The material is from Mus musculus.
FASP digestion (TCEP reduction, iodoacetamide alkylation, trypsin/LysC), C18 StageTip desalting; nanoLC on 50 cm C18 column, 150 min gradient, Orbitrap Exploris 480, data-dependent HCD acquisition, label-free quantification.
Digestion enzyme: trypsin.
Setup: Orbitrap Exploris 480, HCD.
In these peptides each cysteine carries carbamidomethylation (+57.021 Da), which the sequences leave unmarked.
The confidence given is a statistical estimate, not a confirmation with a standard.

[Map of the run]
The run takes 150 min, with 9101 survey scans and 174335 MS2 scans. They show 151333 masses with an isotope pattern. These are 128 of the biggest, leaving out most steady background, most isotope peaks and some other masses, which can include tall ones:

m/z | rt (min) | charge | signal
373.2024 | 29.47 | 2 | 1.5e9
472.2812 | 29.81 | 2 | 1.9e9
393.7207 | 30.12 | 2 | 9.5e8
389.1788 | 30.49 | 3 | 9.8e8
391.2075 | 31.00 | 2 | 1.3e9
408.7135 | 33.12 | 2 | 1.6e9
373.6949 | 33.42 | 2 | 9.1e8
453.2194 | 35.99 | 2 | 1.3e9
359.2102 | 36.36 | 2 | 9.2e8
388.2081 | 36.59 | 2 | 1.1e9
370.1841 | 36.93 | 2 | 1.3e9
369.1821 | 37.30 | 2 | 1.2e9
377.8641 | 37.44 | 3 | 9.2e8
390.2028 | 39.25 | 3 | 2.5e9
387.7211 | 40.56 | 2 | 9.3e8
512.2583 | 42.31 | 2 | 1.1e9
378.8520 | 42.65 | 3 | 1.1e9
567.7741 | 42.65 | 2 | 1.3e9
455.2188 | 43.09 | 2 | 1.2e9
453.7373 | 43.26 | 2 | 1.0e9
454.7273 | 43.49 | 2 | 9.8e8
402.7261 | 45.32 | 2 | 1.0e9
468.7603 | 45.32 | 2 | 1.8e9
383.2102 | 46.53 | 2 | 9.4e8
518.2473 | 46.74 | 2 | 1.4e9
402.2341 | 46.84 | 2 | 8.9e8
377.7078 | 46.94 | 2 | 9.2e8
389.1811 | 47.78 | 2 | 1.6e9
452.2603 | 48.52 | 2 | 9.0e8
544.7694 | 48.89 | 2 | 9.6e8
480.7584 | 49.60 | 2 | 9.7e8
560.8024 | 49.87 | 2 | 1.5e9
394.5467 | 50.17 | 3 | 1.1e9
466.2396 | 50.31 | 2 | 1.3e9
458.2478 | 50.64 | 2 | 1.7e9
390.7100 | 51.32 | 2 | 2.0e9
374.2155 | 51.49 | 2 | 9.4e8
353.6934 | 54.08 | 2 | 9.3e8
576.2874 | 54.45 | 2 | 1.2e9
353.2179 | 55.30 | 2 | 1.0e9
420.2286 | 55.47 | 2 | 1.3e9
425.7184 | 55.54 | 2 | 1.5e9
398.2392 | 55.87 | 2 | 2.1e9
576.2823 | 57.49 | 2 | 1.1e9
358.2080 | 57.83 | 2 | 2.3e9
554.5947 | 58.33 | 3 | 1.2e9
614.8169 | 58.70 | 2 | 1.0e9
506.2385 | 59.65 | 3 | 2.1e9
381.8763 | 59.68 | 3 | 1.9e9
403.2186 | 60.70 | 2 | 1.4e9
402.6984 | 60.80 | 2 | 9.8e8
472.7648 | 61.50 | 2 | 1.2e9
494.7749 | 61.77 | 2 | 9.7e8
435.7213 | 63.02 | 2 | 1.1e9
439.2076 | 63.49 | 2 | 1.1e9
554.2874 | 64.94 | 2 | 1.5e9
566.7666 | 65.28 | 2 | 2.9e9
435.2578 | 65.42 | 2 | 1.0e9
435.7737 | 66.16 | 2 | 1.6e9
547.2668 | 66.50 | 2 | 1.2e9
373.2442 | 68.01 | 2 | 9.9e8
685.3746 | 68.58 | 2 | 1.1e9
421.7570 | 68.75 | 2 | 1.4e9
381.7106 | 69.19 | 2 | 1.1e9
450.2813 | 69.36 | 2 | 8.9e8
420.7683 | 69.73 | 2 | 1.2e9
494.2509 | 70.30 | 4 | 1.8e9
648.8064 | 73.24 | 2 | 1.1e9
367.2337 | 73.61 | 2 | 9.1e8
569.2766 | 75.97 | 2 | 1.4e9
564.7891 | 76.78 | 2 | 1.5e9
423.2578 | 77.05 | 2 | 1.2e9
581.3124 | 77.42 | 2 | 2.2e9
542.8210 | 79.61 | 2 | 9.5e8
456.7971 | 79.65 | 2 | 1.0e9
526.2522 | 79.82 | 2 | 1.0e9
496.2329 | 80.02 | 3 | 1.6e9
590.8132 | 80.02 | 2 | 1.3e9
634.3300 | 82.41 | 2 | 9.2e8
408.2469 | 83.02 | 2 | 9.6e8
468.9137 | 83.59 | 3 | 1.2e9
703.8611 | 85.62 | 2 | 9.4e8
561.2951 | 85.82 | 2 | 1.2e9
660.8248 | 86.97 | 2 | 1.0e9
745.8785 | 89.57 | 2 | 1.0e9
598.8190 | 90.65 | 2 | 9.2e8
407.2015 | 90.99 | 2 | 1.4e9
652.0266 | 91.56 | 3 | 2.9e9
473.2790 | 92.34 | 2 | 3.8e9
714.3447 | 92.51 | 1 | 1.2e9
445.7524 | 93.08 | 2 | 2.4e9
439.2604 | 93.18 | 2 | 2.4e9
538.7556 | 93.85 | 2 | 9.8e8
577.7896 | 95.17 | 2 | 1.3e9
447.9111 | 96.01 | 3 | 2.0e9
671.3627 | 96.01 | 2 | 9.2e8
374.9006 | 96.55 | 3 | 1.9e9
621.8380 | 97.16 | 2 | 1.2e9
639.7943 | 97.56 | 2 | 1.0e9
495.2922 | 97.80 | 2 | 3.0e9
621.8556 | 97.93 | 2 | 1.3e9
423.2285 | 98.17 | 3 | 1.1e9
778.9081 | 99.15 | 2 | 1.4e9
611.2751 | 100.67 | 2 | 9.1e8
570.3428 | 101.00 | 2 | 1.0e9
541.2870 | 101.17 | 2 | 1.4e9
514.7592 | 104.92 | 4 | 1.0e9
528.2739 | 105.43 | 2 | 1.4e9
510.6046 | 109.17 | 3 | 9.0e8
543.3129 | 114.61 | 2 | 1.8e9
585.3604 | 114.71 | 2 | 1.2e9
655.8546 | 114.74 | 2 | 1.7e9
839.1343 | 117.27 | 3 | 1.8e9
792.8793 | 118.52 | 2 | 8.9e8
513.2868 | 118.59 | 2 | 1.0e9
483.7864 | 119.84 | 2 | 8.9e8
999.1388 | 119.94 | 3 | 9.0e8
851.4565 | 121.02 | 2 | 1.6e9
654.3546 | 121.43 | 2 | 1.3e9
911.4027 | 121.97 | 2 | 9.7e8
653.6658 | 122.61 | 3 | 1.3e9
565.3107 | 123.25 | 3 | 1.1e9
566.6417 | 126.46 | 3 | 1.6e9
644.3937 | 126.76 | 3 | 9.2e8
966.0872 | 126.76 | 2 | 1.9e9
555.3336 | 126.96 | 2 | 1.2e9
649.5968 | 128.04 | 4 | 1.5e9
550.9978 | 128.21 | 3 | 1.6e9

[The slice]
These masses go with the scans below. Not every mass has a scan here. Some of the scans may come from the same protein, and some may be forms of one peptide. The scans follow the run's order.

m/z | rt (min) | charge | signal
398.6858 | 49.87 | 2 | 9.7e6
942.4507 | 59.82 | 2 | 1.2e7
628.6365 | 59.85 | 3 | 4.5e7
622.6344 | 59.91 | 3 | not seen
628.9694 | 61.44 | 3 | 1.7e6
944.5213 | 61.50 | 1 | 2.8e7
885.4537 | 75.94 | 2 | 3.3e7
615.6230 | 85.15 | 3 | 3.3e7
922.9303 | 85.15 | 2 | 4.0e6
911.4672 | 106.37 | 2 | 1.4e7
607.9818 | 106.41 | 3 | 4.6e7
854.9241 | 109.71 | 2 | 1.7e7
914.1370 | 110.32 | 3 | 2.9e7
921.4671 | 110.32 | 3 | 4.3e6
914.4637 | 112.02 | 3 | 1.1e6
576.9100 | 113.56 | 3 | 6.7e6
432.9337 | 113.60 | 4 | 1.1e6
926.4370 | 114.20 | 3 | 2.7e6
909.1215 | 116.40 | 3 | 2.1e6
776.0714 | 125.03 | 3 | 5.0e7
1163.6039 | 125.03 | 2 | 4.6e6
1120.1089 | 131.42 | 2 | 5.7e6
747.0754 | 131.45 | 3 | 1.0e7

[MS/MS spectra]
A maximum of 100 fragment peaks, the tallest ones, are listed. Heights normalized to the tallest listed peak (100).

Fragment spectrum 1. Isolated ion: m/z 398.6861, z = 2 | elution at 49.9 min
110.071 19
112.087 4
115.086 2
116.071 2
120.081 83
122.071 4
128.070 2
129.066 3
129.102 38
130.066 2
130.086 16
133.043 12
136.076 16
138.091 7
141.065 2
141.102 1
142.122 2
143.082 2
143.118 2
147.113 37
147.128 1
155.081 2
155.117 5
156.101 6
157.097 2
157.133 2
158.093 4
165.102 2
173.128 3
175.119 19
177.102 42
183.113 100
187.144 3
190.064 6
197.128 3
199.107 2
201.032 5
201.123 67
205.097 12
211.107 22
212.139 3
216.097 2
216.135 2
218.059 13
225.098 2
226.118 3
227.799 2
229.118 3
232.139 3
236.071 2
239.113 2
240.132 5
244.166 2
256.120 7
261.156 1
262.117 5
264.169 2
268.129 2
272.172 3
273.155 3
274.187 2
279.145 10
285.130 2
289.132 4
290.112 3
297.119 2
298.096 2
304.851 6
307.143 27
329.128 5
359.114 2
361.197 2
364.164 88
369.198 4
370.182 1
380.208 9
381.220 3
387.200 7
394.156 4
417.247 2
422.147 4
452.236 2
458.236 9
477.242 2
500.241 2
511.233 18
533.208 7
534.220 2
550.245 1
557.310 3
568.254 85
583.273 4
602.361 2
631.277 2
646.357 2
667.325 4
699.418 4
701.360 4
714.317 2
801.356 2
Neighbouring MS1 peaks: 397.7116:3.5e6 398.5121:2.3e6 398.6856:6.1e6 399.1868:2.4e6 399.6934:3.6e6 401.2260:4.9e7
What it could be: {"EVGFGCK": "almost certain"}
Interpreted peaks:
- imm F, 120.081
- y1-H2O, 129.102
- y1-NH3, 130.086
- imm C(cam), 133.043
- y1, 147.113
- int(VG), 157.097
- int(GF-CO), 177.102
- int(GC-CO), 190.064
- a2, 201.123
- int(GF), 205.097
- b2-H2O, 211.107
- int(GC), 218.059
- b2, 229.118
- y4++, 256.120
- int(GFG), 262.117
- b3-H2O, 268.129
- y2-H2O, 289.132
- y2, 307.143
- y3, 364.164
- int(GFGC), 422.147
- y4, 511.233
- y5, 568.254
- y6, 667.325

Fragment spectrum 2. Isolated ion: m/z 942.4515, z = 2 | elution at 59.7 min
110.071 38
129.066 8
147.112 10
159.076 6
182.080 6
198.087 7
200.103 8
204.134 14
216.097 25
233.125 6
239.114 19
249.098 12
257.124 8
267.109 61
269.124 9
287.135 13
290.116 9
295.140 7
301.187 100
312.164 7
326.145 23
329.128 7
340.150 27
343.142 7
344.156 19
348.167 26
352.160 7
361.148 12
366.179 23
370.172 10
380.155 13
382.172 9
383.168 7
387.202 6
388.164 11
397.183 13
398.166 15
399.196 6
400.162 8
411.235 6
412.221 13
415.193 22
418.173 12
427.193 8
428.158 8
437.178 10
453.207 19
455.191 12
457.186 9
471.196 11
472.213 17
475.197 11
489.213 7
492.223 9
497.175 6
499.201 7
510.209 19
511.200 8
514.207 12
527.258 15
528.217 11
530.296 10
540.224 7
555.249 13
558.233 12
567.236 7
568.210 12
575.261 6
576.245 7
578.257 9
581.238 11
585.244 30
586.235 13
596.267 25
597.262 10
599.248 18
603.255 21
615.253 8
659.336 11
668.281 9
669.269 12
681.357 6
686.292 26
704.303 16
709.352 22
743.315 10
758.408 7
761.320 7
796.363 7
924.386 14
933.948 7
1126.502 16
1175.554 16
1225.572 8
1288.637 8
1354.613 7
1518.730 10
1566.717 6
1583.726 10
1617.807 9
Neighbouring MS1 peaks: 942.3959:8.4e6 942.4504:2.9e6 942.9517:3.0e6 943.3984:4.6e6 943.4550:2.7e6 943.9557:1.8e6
What it could be: {"HEVTEISNTDVETQPGK": "almost certain"}
Interpreted peaks:
- imm H, 110.071
- y1, 147.112
- y2, 204.134
- a2, 239.114
- b2-H2O, 249.098
- b2, 267.109
- y3, 301.187
- b3-H2O, 348.167
- b3, 366.179
- y4-H2O, 411.235
- y4-NH3, 412.221
- y5, 530.296
- b5-H2O, 578.257
- b5, 596.267
- y6, 659.336
- a6, 681.357
- b6, 709.352
- y7, 758.408
- parent-NH3++, 933.948
- b10, 1126.502
- y11, 1175.554
- b11, 1225.572
- y12, 1288.637
- b12, 1354.613
- y14, 1518.730
- b14, 1583.726
- y15, 1617.807

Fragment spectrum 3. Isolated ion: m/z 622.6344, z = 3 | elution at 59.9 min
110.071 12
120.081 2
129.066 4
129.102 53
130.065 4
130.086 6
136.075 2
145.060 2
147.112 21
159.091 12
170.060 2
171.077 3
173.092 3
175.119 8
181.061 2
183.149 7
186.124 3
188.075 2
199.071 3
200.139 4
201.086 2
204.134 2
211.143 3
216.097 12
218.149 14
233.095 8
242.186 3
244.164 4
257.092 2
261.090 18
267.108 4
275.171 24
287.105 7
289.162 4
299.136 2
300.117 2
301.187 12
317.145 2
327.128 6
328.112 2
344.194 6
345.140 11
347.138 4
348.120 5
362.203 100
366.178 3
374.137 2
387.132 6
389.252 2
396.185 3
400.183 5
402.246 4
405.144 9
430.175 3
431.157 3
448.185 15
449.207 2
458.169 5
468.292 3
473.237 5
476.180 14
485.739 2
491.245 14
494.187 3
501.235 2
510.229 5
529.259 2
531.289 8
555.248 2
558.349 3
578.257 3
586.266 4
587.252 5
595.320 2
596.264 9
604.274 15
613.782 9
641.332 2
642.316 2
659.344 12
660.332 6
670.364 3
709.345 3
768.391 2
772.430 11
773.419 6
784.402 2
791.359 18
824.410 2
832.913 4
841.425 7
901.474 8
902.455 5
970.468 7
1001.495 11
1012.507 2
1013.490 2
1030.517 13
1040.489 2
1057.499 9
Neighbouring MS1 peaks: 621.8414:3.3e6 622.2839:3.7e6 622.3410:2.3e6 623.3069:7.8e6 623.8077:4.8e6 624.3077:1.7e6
What it could be: {"HEVTEISNT[Dehydrated]DVETQPGK": "less likely", "HEVTEISNTD[Dehydrated]VETQPGK": "less likely", "HEVTEIS[Dehydrated]NTDVETQPGK": "less likely"}
Interpreted peaks (first sequence):
- imm H, 110.071
- y1-H2O, 129.102
- y1-NH3, 130.086
- y1, 147.112
- y2-H2O, 186.124
- y2, 204.134
- b2, 267.108
- y3, 301.187
- b3, 366.178
- b4-H2O, 449.207
- b5-H2O, 578.257
- b5, 596.264
- b11++, 604.274
- y6-H2O, 641.332
- y6-NH3, 642.316
- y6, 659.344
- b6, 709.345

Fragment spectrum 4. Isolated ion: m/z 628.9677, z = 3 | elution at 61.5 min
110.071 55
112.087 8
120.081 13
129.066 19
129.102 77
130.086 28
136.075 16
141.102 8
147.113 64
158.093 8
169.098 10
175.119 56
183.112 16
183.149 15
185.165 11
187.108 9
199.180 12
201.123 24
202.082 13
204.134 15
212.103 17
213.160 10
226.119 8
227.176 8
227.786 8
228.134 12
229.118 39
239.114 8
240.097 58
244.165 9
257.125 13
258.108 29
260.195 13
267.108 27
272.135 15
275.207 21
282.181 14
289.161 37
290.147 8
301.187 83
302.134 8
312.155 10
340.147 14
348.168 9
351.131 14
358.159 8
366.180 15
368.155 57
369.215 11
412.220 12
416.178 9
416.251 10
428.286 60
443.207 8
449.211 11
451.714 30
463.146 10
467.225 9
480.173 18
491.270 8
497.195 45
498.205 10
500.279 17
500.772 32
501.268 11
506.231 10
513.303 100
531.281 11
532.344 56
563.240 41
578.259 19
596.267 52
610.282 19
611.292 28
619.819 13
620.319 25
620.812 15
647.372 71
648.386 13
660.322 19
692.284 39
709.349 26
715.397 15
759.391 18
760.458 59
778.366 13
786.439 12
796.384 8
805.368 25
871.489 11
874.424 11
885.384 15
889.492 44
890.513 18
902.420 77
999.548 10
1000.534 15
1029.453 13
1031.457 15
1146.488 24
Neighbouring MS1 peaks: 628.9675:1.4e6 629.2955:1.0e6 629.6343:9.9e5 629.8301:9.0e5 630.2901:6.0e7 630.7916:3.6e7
Relative to scan 2, the neutral mass is about 0.99 Da heavier. The peaks in common include that scan's b2, b3, b5, b6, y1, y2 and y3. Shifted by that mass: scan 2's y5 to 531.281, y6 to 660.322, y7 to 759.391.
What it could be: {"HEVTEISNTDVETQ[Deamidated]PGK": "almost certain"}
Interpreted peaks:
- imm H, 110.071
- y1-H2O, 129.102
- y1-NH3, 130.086
- y1, 147.113
- y2-NH3, 187.108
- y2, 204.134
- a2, 239.114
- b2, 267.108
- y3, 301.187
- b3-H2O, 348.168
- b3, 366.180
- y4-H2O, 412.220
- b4-H2O, 449.211
- b4, 467.225
- y5, 531.281
- b5-H2O, 578.259
- b5, 596.267
- y6, 660.322
- b6, 709.349
- y7, 759.391
- b7-H2O, 778.366
- b7, 796.384
- y8, 874.424

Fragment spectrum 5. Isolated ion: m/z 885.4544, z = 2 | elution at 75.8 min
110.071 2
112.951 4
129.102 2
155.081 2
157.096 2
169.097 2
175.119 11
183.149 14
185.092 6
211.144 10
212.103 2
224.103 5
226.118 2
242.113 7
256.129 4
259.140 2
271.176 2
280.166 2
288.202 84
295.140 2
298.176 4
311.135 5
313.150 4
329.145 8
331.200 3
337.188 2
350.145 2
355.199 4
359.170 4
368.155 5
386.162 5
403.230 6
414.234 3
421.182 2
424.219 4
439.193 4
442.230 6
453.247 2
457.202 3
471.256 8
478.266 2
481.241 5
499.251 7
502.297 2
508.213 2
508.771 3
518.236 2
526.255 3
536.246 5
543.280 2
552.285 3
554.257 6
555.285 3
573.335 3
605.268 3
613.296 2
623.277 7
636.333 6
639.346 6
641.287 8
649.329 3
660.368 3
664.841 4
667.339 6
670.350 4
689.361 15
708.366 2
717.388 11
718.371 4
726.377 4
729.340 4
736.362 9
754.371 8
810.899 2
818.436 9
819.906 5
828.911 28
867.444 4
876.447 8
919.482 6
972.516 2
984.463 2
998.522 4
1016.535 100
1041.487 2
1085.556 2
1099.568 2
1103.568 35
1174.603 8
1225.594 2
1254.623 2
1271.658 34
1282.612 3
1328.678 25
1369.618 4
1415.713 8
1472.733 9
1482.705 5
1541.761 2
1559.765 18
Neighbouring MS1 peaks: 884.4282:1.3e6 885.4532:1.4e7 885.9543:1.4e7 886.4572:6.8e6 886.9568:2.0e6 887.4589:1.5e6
What it could be: {"LPSGSGPASPTTGSAVDIR": "almost certain"}
Interpreted peaks:
- int(GP), 155.081
- int(PS-CO), 157.096
- int(PA), 169.097
- y1, 175.119
- a2, 183.149
- int(PS), 185.092
- b2, 211.144
- int(PSG-H2O), 224.103
- int(GPA), 226.118
- int(PSG), 242.113
- int(PAS), 256.129
- y2-NH3, 271.176
- b3-H2O, 280.166
- y2, 288.202
- b3, 298.176
- int(SGPA), 313.150
- int(PSGS), 329.145
- b4-H2O, 337.188
- b4, 355.199
- y3, 403.230
- a5, 414.234
- b5-H2O, 424.219
- b5, 442.230
- a6, 471.256
- b6-H2O, 481.241
- b6, 499.251
- y4, 502.297
- y10++, 508.771
- y11-H2O++, 543.280
- y11++, 552.285
- y5, 573.335
- y13++, 636.333
- a8, 639.346
- b8-H2O, 649.329
- y6, 660.368
- y14++, 664.841
- b8, 667.339
- y7, 717.388
- a9, 726.377
- b9-H2O, 736.362
- b9, 754.371
- y8, 818.436
- y18-H2O++, 819.906
- y18++, 828.911
- parent-H2O++, 876.447
- y9, 919.482
- y10-H2O, 998.522
- y10, 1016.535
- y11-H2O, 1085.556
- y11, 1103.568
- y12, 1174.603
- y13-NH3, 1254.623
- y13, 1271.658
- y14, 1328.678
- y15, 1415.713
- y16, 1472.733
- b17, 1482.705
- y17-H2O, 1541.761
- y17, 1559.765

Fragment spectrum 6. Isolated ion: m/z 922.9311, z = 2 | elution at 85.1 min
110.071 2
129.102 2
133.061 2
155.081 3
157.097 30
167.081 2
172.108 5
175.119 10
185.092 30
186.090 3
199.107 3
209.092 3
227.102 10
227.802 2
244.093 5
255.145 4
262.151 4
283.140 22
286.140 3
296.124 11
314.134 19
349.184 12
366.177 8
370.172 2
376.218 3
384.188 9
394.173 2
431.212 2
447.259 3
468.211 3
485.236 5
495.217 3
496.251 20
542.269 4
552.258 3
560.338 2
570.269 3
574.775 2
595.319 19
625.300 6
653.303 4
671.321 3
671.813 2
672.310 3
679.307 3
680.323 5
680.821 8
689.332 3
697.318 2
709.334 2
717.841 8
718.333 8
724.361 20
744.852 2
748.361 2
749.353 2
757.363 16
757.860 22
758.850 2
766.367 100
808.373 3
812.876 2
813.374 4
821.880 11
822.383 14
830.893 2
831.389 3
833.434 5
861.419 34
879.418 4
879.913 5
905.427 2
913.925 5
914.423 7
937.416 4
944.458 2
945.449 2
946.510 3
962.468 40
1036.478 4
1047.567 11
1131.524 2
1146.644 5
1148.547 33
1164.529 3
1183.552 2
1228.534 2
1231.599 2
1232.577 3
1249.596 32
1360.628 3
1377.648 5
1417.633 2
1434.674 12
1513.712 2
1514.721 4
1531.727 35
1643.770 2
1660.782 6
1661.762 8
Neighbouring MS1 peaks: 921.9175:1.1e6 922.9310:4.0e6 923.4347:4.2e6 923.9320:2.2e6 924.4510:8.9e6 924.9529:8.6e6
What it could be: {"SPEPGQTWTHEVFSSR": "almost certain"}
Interpreted peaks:
- imm H, 110.071
- int(PG), 155.081
- a2, 157.097
- b2-H2O, 167.081
- y1, 175.119
- b2, 185.092
- int(PE-CO), 199.107
- int(PE-H2O), 209.092
- int(PE), 227.102
- y2, 262.151
- int(PGQ), 283.140
- a3, 286.140
- b3-H2O, 296.124
- b3, 314.134
- y3, 349.184
- int(HEV), 366.177
- int(PGQT), 384.188
- b5, 468.211
- y4, 496.251
- int(PGQTW), 570.269
- y9++, 574.775
- y5, 595.319
- y10++, 625.300
- b7-H2O, 679.307
- y11-H2O++, 680.323
- y11-NH3++, 680.821
- y11++, 689.332
- b7, 697.318
- y12-NH3++, 709.334
- y12++, 717.841
- y6, 724.361
- y13-H2O++, 757.363
- y13-NH3++, 757.860
- y13++, 766.367
- y14-H2O++, 821.880
- y14-NH3++, 822.383
- y14++, 830.893
- y14++ 13C, 831.389
- y7, 861.419
- y15++, 879.418
- y15++ 13C, 879.913
- parent-H2O++, 913.925
- parent-NH3++, 914.423
- y8-H2O, 944.458
- y8-NH3, 945.449
- y8, 962.468
- y9-NH3, 1131.524
- y9, 1148.547
- y10-NH3, 1232.577
- y10, 1249.596
- y11-NH3, 1360.628
- y11, 1377.648
- y12, 1434.674
- y13-H2O, 1513.712
- y13, 1531.727
- y14, 1660.782

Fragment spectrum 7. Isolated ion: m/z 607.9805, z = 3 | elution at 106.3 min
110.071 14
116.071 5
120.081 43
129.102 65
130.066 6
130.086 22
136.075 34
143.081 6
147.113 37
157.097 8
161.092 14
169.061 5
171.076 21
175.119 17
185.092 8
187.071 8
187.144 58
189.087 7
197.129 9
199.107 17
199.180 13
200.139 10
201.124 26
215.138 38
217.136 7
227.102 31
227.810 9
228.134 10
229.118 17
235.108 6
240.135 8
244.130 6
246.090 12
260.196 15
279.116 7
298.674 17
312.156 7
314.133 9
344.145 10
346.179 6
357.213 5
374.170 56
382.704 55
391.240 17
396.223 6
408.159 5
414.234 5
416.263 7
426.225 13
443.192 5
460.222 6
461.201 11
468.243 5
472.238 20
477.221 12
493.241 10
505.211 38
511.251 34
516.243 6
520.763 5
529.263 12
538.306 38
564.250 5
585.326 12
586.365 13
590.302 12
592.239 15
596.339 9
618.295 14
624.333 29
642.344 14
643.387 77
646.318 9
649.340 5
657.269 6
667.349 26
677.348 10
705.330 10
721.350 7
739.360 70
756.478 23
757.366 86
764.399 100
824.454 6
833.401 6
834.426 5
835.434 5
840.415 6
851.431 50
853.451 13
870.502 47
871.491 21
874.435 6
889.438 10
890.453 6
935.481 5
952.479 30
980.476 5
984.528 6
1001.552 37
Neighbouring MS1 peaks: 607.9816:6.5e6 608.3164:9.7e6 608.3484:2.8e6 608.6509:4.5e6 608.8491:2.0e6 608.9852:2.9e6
What it could be: {"EGVKDIDITSPEFMIK": "almost certain"}
Interpreted peaks:
- imm F, 120.081
- y1-H2O, 129.102
- y1-NH3, 130.086
- y1, 147.113
- b2-H2O, 169.061
- b2, 187.071
- b4-NH3++, 199.107
- y2, 260.196
- int(SPE), 314.133
- int(DID), 344.145
- int(KDI), 357.213
- int(PEF), 374.170
- y6++, 382.704
- y3, 391.240
- b4-H2O, 396.223
- int(EFM), 408.159
- b4, 414.234
- y7++, 426.225
- int(SPEF), 461.201
- int(KDID), 472.238
- int(PEFM), 505.211
- b5-H2O, 511.251
- b10-H2O++, 520.763
- b5, 529.263
- y4, 538.306
- int(PEFMI), 618.295
- b6-H2O, 624.333
- b6, 642.344
- y5-H2O, 649.340
- y5, 667.349
- b7-H2O, 739.360
- b7, 757.366
- y6, 764.399
- y7, 851.431
- y8, 952.479
Probable co-eluting peptide: TLMNLGGLAVAR (2+, m/z 608.35): y1 175.119, b2 215.138, b3 346.179, y4 416.263, b4 460.222, y6 586.365, y7 643.387, y10 1001.552

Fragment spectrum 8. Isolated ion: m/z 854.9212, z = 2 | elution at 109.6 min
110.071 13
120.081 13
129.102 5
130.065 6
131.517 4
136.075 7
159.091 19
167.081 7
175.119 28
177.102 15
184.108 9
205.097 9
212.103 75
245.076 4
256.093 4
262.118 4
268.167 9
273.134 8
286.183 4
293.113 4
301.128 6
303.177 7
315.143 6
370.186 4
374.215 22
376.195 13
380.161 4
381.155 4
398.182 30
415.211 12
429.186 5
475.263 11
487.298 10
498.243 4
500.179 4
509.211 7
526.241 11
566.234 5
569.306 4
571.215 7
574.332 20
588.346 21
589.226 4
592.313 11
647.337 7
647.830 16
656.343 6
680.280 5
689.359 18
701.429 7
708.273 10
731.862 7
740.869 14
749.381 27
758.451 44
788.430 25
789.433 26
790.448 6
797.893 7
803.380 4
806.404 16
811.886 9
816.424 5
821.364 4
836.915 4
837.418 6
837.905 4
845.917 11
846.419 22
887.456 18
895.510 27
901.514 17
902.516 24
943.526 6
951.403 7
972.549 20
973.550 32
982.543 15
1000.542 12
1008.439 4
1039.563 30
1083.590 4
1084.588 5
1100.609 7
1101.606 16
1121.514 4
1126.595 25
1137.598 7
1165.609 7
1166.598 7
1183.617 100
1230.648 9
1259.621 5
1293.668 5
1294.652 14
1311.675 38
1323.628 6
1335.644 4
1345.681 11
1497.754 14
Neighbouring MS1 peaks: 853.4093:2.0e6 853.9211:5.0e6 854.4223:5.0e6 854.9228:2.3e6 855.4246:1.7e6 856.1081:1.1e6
What it could be: {"PNWQGSGSHGLTIAQR": "highly likely"}
Interpreted peaks:
- imm H, 110.071
- imm W, 159.091
- y1, 175.119
- a2, 184.108
- b2, 212.103
- int(NW-CO), 273.134
- int(NW), 301.128
- y2, 303.177
- int(WQ), 315.143
- a3, 370.186
- y3, 374.215
- b3-NH3, 381.155
- b3, 398.182
- int(NWQ), 429.186
- y4, 487.298
- a4, 498.243
- b4-NH3, 509.211
- b4, 526.241
- b5-NH3, 566.234
- y5, 588.346
- y12++, 592.313
- y13-H2O++, 647.337
- y13-NH3++, 647.830
- y13++, 656.343
- y6, 701.429
- y14-NH3++, 740.869
- y14++, 749.381
- y7, 758.451
- y15-NH3++, 797.893
- y15++, 806.404
- parent-H2O++, 845.917
- parent-NH3++, 846.419
- y8, 895.510
- b9, 951.403
- y9, 982.543
- y10, 1039.563
- b11, 1121.514
- y11, 1126.595
- y12-H2O, 1165.609
- y12-NH3, 1166.598
- y12, 1183.617
- y13-H2O, 1293.668
- y13-NH3, 1294.652
- y13, 1311.675
- b13, 1335.644
- y14, 1497.754

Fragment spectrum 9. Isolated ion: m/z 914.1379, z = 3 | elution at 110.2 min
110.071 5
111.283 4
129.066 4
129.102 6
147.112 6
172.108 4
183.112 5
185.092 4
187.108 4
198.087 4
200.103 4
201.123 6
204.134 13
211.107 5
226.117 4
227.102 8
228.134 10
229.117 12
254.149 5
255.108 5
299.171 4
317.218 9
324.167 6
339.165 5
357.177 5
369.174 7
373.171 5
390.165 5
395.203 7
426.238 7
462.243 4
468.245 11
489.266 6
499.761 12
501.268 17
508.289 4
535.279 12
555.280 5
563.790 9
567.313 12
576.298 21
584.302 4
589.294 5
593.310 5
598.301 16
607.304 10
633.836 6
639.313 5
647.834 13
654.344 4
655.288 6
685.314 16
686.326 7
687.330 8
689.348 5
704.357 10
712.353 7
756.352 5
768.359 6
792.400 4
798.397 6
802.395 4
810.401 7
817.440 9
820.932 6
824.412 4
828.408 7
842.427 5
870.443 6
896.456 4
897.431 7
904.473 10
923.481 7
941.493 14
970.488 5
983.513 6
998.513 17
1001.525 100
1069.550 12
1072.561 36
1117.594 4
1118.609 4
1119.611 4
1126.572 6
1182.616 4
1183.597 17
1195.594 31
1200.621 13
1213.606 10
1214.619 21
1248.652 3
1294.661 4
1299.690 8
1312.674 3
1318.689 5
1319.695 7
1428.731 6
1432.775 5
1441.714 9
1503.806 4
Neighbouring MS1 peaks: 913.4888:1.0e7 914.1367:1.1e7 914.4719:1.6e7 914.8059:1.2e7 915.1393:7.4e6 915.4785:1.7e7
What it could be: {"VPGVDVSSSLGAGSVEVQAPSLQSGDIGK": "highly likely", "PVGVDVSSSLGAGSVEVQAPSLQSGDIGK": "less likely"}
Interpreted peaks (first sequence):
- int(GA), 129.066
- y1-H2O, 129.102
- y1, 147.112
- int(QA-CO), 172.108
- int(SL-H2O), 183.112
- int(PS), 185.092
- y2-NH3, 187.108
- int(QA), 200.103
- int(SL), 201.123
- y2, 204.134
- int(VE-H2O), 211.107
- int(VQ), 228.134
- int(VE), 229.117
- b3, 254.149
- int(VQA), 299.171
- y3, 317.218
- int(EVQ-H2O), 339.165
- int(EVQ), 357.177
- int(PGVD), 369.174
- int(GSVE), 373.171
- b5, 468.245
- y5, 489.266
- y10++, 501.268
- int(PGVDVS), 555.280
- b6, 567.313
- y6, 576.298
- b7, 654.344
- y7-NH3, 687.330
- y7, 704.357
- b9-H2O, 810.401
- y8, 817.440
- b9, 828.408
- y9, 904.473
- b10-H2O, 923.481
- b10, 941.493
- y10-H2O, 983.513
- b11, 998.513
- y10, 1001.525
- b12, 1069.550
- y11, 1072.561
- b13, 1126.572
- y12-H2O, 1182.616
- y12-NH3, 1183.597
- b14-H2O, 1195.594
- y12, 1200.621
- b14, 1213.606
- b15-H2O, 1294.661
- y13, 1299.690
- b15, 1312.674
- y14, 1428.731
- b16, 1441.714

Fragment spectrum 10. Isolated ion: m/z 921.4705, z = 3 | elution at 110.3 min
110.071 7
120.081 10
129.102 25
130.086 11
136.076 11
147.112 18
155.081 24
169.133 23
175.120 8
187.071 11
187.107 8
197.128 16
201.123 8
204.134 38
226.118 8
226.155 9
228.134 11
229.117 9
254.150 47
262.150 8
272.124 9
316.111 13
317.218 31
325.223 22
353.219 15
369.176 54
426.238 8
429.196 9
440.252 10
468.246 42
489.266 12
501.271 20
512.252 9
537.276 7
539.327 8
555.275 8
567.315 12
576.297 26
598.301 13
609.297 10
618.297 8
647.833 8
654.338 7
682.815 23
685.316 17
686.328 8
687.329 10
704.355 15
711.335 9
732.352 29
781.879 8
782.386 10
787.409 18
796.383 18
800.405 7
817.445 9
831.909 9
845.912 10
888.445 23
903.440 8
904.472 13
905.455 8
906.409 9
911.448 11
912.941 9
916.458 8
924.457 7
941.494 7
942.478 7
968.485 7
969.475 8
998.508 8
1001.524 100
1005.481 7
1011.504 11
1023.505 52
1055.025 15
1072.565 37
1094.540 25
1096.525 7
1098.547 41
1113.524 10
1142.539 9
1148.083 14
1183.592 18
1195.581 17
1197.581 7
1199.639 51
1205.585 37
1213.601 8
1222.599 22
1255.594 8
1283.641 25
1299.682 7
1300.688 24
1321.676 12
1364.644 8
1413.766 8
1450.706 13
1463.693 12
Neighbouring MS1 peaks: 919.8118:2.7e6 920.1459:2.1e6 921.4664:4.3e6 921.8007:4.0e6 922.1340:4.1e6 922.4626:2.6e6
Against scan 9, the neutral mass is about 22.00 Da heavier. The peaks in common include scan 9's y6, y7, y8, y9, y10, y10++, y11 and y13. Moved by the same mass: that scan's b16 to 1463.693, y14 to 1450.706.
What it could be: {"VPGVDVSSSLGAGSVEVQAPSLQSGDIGK with a sodium ion in place of a proton (+21.982 Da) (unlocalised)": "highly likely"}
Interpreted peaks:
- y1-H2O, 129.102
- y1-NH3, 130.086
- y1, 147.112
- int(PG), 155.081
- a2, 169.133
- y2-NH3, 187.107
- b2, 197.128
- int(SL), 201.123
- y2, 204.134
- a3, 226.155
- int(VQ), 228.134
- int(DI), 229.117
- b3, 254.150
- int(GVD), 272.124
- y3, 317.218
- a4, 325.223
- b4, 353.219
- int(PGVD), 369.176
- a5, 440.252
- b5, 468.246
- y5, 489.266
- y10++, 501.271
- int(PGVDVS), 555.275
- b6, 567.315
- y6, 576.297
- b7, 654.338
- y7-NH3, 687.329
- y7, 704.355
- y8-NH3, 800.405
- y8, 817.445
- y28+++, 888.445
- y9, 904.472
- y19++, 911.448
- b10, 941.494
- b11, 998.508
- y10, 1001.524
- y21++, 1011.504
- y22++, 1055.025
- y11, 1072.565
- y23++, 1098.547
- y24++, 1148.083
- y12-NH3, 1183.592
- b14-H2O, 1195.581
- y25++, 1205.585
- b14, 1213.601
- y27++, 1283.641
- y13, 1299.682
- y14, 1450.706
- b16, 1463.693

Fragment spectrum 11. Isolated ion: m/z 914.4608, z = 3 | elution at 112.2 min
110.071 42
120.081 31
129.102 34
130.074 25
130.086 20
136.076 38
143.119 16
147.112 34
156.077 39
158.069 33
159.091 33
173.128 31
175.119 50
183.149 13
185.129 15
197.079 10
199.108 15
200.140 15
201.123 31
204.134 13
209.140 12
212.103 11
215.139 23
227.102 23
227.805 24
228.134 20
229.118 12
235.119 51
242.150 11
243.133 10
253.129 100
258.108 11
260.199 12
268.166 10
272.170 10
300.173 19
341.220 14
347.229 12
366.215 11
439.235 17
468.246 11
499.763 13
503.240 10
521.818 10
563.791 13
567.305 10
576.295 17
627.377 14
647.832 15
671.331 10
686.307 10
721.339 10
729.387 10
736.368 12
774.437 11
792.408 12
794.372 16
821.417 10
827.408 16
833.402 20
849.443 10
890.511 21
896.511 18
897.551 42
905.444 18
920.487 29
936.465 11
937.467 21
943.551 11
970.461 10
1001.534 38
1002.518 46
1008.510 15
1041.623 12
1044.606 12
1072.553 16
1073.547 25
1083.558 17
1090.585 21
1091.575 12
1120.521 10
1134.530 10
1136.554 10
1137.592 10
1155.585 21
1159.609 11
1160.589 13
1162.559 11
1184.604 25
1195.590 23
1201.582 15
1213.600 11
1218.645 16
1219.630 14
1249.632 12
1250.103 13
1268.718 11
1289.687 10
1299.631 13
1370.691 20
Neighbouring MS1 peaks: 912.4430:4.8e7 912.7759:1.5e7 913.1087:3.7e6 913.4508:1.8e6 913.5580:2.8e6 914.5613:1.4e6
Relative to scan 9, this peptide measures about 0.97 Da heavier. Shared peaks include scan 9's b5, b6, b14, y1, y2 and y6. Shifted by that mass: scan 9's y9 to 905.444, y11 to 1073.547, y12 to 1201.582.
What it could be: {"VPGVDVSSSLGAGSVEVQAPSLQ[Deamidated]SGDIGK": "more likely than not", "VPGVDVSSSLGAGSVEVQ[Deamidated]APSLQSGDIGK": "less likely"}
Interpreted peaks (first sequence):
- y1-H2O, 129.102
- y1-NH3, 130.086
- y1, 147.112
- y2, 204.134
- b5, 468.246
- b6, 567.305
- y6, 576.295
- y9, 905.444
- y10, 1002.518
- y11, 1073.547
- y24++, 1137.592
- b14-H2O, 1195.590
- y12, 1201.582
- b14, 1213.600

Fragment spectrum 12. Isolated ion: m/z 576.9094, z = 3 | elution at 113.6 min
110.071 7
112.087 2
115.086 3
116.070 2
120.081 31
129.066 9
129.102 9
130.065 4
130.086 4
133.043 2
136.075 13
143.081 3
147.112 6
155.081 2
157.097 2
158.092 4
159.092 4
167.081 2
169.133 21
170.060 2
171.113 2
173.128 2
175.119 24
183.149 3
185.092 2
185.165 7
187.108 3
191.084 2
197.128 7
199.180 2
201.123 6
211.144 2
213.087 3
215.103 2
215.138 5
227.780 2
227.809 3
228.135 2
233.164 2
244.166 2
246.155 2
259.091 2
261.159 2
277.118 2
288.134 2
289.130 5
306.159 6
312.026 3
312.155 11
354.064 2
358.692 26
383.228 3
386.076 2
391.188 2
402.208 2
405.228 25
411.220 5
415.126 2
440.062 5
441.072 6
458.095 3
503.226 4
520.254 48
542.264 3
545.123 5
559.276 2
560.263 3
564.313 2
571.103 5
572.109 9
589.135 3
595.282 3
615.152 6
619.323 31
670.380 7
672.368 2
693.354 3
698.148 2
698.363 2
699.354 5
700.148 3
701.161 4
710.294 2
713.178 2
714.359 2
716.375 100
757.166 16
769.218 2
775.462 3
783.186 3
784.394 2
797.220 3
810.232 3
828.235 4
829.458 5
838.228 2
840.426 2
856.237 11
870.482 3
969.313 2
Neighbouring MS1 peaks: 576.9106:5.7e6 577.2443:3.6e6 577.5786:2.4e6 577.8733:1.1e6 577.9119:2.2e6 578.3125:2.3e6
What it could be: {"GAEEMETVIPVDVMR + an iron(III) ion in place of three protons (+52.911 Da) (site open)": "highly likely"}
Interpreted peaks:
- imm R-NH3, 112.087
- b2, 129.066
- y1-NH3, 158.092
- int(PV-CO), 169.133
- int(TV-CO), 173.128
- y1, 175.119
- int(IP-CO), 183.149
- int(VD-CO), 187.108
- int(PV), 197.128
- int(TV), 201.123
- int(IP), 211.144
- int(VD), 215.103
- y2-NH3, 289.130
- y2, 306.159
- int(PVD), 312.155
- y6++, 358.692
- y3, 405.228
- int(PVDV), 411.220
- b4, 440.062
- y4-NH3, 503.226
- y4, 520.254
- int(PVDVM), 542.264
- b5, 571.103
- y5, 619.323
- y6-H2O, 698.363
- y6-NH3, 699.354
- b6, 700.148
- y6, 716.375
- b7-H2O, 783.186
- y7, 829.458

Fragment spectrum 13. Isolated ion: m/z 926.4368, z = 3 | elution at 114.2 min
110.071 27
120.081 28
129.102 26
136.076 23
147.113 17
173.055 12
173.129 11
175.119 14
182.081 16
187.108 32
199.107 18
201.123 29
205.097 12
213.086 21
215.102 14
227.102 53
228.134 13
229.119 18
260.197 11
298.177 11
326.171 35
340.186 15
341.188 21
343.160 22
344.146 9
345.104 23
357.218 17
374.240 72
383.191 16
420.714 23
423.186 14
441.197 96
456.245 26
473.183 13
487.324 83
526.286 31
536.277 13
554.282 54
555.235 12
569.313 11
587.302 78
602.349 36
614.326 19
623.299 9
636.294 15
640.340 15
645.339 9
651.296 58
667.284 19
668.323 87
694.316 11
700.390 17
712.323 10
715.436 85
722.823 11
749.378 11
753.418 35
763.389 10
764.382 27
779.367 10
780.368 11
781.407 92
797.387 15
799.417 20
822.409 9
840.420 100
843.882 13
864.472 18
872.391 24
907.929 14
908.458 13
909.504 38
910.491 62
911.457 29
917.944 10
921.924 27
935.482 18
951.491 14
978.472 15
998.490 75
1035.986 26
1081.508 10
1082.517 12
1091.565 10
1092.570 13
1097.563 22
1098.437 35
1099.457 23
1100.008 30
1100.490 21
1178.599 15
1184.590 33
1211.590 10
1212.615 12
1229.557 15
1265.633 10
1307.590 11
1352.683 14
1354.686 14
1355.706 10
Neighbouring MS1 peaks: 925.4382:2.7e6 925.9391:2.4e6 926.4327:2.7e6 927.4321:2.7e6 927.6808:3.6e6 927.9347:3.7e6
What it could be: {"FGVSAGLDGQIPEVGLSVSAPESSVGHK with an iron(III) ion in place of three protons (+52.911 Da); the site is not settled": "about even"}
Interpreted peaks:
- imm H, 110.071
- imm F, 120.081
- y1-H2O, 129.102
- y1, 147.113
- b2, 205.097
- y8++, 420.714
- y6, 614.326
- y13-H2O++, 640.340
- y8-H2O, 822.409
- y8, 840.420
- y9, 911.457
- y10, 998.490
- y11, 1097.563
- b11, 1098.437
- y12, 1184.590
- b27-NH3++, 1307.590
- y14, 1354.686

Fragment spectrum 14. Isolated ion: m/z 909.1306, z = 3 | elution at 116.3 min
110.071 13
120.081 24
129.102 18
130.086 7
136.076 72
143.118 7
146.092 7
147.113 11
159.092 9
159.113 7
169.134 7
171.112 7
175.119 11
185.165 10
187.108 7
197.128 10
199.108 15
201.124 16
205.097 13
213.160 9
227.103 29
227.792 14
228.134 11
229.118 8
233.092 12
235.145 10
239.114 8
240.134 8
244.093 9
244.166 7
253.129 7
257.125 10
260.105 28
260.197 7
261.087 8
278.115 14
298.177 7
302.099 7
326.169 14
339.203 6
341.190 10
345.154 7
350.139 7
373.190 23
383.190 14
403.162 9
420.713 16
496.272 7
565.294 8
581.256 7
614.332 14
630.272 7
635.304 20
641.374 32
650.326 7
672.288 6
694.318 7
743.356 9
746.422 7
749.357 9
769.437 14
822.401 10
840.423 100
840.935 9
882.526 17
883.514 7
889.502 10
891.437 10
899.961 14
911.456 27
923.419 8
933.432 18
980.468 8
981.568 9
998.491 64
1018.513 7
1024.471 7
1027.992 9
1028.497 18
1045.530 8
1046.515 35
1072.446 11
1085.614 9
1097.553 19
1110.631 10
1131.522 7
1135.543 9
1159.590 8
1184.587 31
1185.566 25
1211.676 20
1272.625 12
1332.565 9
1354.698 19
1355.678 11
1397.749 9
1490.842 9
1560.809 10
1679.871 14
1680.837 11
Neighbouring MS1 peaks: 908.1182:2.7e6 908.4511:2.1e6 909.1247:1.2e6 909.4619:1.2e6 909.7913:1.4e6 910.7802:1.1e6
What it could be: {"FGVSAGLDGQIPEVGLSVSAPESSVGHK at M+1": "more likely than not", "FGVSAGLDGQ[Deamidated]IPEVGLSVSAPESSVGHK": "less likely"}
Interpreted peaks (first sequence):
- imm H, 110.071
- imm F, 120.081
- y1-H2O, 129.102
- y1-NH3, 130.086
- y1, 147.113
- b2, 205.097
- int(PEV), 326.169
- int(QIP), 339.203
- y3, 341.190
- b4-H2O, 373.190
- int(PEVG), 383.190
- y8++, 420.713
- int(PEVGL), 496.272
- y6, 614.332
- y7, 743.356
- y8-H2O, 822.401
- y8, 840.423
- y9, 911.456
- y10-H2O, 980.468
- y10, 998.491
- b11-NH3, 1028.497
- b11, 1045.530
- y11, 1097.553
- y12, 1184.587
- y14, 1354.698
- y17, 1679.871

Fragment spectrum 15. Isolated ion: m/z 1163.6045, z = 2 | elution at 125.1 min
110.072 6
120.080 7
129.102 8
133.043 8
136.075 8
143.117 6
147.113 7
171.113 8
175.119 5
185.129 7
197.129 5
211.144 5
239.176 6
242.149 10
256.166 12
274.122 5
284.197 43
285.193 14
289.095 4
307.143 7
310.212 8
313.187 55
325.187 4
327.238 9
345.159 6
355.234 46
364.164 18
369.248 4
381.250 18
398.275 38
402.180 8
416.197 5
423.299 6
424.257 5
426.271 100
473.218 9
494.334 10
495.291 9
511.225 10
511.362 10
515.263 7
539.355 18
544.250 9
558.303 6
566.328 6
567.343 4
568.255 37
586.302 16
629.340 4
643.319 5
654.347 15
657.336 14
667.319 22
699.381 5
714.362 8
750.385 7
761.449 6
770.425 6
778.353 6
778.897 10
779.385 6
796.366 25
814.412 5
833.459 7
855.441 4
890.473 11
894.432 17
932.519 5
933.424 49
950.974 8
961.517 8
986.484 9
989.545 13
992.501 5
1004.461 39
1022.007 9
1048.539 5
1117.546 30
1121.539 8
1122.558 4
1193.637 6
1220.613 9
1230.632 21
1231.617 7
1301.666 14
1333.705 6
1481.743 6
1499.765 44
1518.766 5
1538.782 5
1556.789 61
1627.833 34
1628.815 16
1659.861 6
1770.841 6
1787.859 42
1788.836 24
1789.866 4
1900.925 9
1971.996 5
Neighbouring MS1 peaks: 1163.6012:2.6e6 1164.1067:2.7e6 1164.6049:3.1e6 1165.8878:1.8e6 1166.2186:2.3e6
Relative to scan 1, this peptide measures about 1529.84 Da heavier. Recurring here: that scan's y1, y2, y3, y5 and y6.
What it could be: {"GLIAAICAGPTALLAHEVGFGCK": "almost certain"}
Interpreted peaks:
- imm H, 110.072
- imm F, 120.080
- y1-H2O, 129.102
- imm C(cam), 133.043
- a2, 143.117
- y1, 147.113
- b2, 171.113
- int(IA), 185.129
- int(IAA), 256.166
- int(IC), 274.122
- b3, 284.197
- int(CAG), 289.095
- y2, 307.143
- a4, 327.238
- int(AIC), 345.159
- b4, 355.234
- y3, 364.164
- int(LIAA), 369.248
- a5, 398.275
- int(ICAG), 402.180
- int(AAIC), 416.197
- b5, 426.271
- a6, 511.362
- b6, 539.355
- y5, 568.255
- y6, 667.319
- b7, 699.381
- y14++, 750.385
- b8, 770.425
- y7-H2O, 778.353
- y15++, 778.897
- y7, 796.366
- y16++, 814.412
- y17++, 894.432
- y8, 933.424
- y18++, 950.974
- y19++, 986.484
- y9, 1004.461
- y20++, 1022.007
- y10, 1117.546
- y11, 1230.632
- y12, 1301.666
- y14-H2O, 1481.743
- y14, 1499.765
- y15-H2O, 1538.782
- y15, 1556.789
- y16, 1627.833
- y17-NH3, 1770.841
- y17, 1787.859
- y18, 1900.925
- y19, 1971.996

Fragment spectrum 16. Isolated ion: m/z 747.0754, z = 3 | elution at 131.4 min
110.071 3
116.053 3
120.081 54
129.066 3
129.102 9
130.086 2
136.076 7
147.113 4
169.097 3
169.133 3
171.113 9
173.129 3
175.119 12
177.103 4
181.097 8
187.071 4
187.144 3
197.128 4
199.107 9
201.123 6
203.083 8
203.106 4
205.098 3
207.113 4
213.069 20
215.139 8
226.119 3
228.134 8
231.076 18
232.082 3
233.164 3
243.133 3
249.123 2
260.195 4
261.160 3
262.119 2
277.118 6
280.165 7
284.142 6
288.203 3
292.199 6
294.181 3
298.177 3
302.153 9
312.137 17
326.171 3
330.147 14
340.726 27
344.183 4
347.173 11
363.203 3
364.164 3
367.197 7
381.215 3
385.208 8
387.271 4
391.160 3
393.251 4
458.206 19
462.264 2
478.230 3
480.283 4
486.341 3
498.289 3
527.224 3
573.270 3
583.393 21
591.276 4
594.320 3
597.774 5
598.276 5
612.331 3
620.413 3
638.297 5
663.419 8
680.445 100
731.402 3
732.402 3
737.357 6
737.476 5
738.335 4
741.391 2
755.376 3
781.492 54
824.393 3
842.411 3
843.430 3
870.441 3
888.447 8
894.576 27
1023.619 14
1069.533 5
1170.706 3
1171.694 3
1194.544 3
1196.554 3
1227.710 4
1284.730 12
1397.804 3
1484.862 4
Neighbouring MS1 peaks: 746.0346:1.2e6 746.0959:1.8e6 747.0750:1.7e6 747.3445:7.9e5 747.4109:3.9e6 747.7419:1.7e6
Against scan 5, the neutral mass is about 469.31 Da heavier. Recurring here: that scan's y1 and y2. Shifted by that mass: scan 5's b2 to 680.445 (b6 here).
What it could be: {"TVIRLPSGSGPASPTTGSAVDIR": "highly likely"}
Interpreted peaks:
- a2, 173.129
- y1, 175.119
- b2, 201.123
- int(GPA), 226.119
- int(LPS-H2O), 280.165
- y2, 288.203
- b5++, 292.199
- int(LPS), 298.177
- b6++, 340.726
- b5, 583.393
- b6-NH3, 663.419
- b6, 680.445
- parent-NH3+++, 741.391

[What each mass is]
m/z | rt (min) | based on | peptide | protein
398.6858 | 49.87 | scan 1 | EVGFGCK | Park7
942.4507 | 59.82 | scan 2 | HEVTEISNTDVETQPGK | Ahnak
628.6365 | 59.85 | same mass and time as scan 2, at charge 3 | HEVTEISNTDVETQPGK | Ahnak
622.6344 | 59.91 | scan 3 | HEVTEISNT[Dehydrated]DVETQPGK (only a guess) | Ahnak, if the peptide is right
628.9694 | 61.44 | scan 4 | HEVTEISNTDVETQ[Deamidated]PGK | Ahnak
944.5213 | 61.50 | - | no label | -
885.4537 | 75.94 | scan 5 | LPSGSGPASPTTGSAVDIR | Ahnak
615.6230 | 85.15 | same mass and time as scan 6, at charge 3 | SPEPGQTWTHEVFSSR | Ahnak
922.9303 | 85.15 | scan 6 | SPEPGQTWTHEVFSSR | Ahnak
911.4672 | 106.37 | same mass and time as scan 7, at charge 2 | EGVKDIDITSPEFMIK | Ahnak
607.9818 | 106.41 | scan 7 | EGVKDIDITSPEFMIK | Ahnak
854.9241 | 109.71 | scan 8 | PNWQGSGSHGLTIAQR | Ahnak
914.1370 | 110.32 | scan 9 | VPGVDVSSSLGAGSVEVQAPSLQSGDIGK | Ahnak
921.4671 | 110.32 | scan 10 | VPGVDVSSSLGAGSVEVQAPSLQSGDIGK + a sodium ion in place of a proton (+21.982 Da) (site open) | Ahnak
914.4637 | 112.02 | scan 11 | VPGVDVSSSLGAGSVEVQAPSLQ[Deamidated]SGDIGK (site uncertain) | Ahnak
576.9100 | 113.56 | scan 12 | GAEEMETVIPVDVMR with an iron(III) ion in place of three protons (+52.911 Da) (unlocalised) | Park7
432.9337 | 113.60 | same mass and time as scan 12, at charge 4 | GAEEMETVIPVDVMR with an iron(III) ion in place of three protons (+52.911 Da); the site is not settled | Park7
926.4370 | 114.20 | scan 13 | FGVSAGLDGQIPEVGLSVSAPESSVGHK plus an iron(III) ion in place of three protons (+52.911 Da), site not determined (only a guess) | Ahnak, if the peptide is right
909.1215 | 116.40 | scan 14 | FGVSAGLDGQIPEVGLSVSAPESSVGHK at M+1 (uncertain) | Ahnak
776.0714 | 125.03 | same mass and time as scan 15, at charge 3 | GLIAAICAGPTALLAHEVGFGCK | Park7
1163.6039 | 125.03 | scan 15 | GLIAAICAGPTALLAHEVGFGCK | Park7
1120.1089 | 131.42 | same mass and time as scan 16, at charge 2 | TVIRLPSGSGPASPTTGSAVDIR | Ahnak
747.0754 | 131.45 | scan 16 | TVIRLPSGSGPASPTTGSAVDIR | Ahnak

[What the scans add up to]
- Scans 1, 12 and 15: 3 peptides of Parkinson disease protein 7 homolog (Park7, Q99LX0). These scans cover residues 13-27 and 100-122 of its 189 residues.
- Scans 2, 4, 5, 6, 7, 8, 9, 10, 11, 14 and 16: 8 peptides of AHNAK nucleoprotein (Ahnak, E9Q616). These scans cover residues 14-29, 94-109, 169-184, 188-227, 277-305 and 316-343 of its 5656 residues. Scans 3 and 13 may belong here too.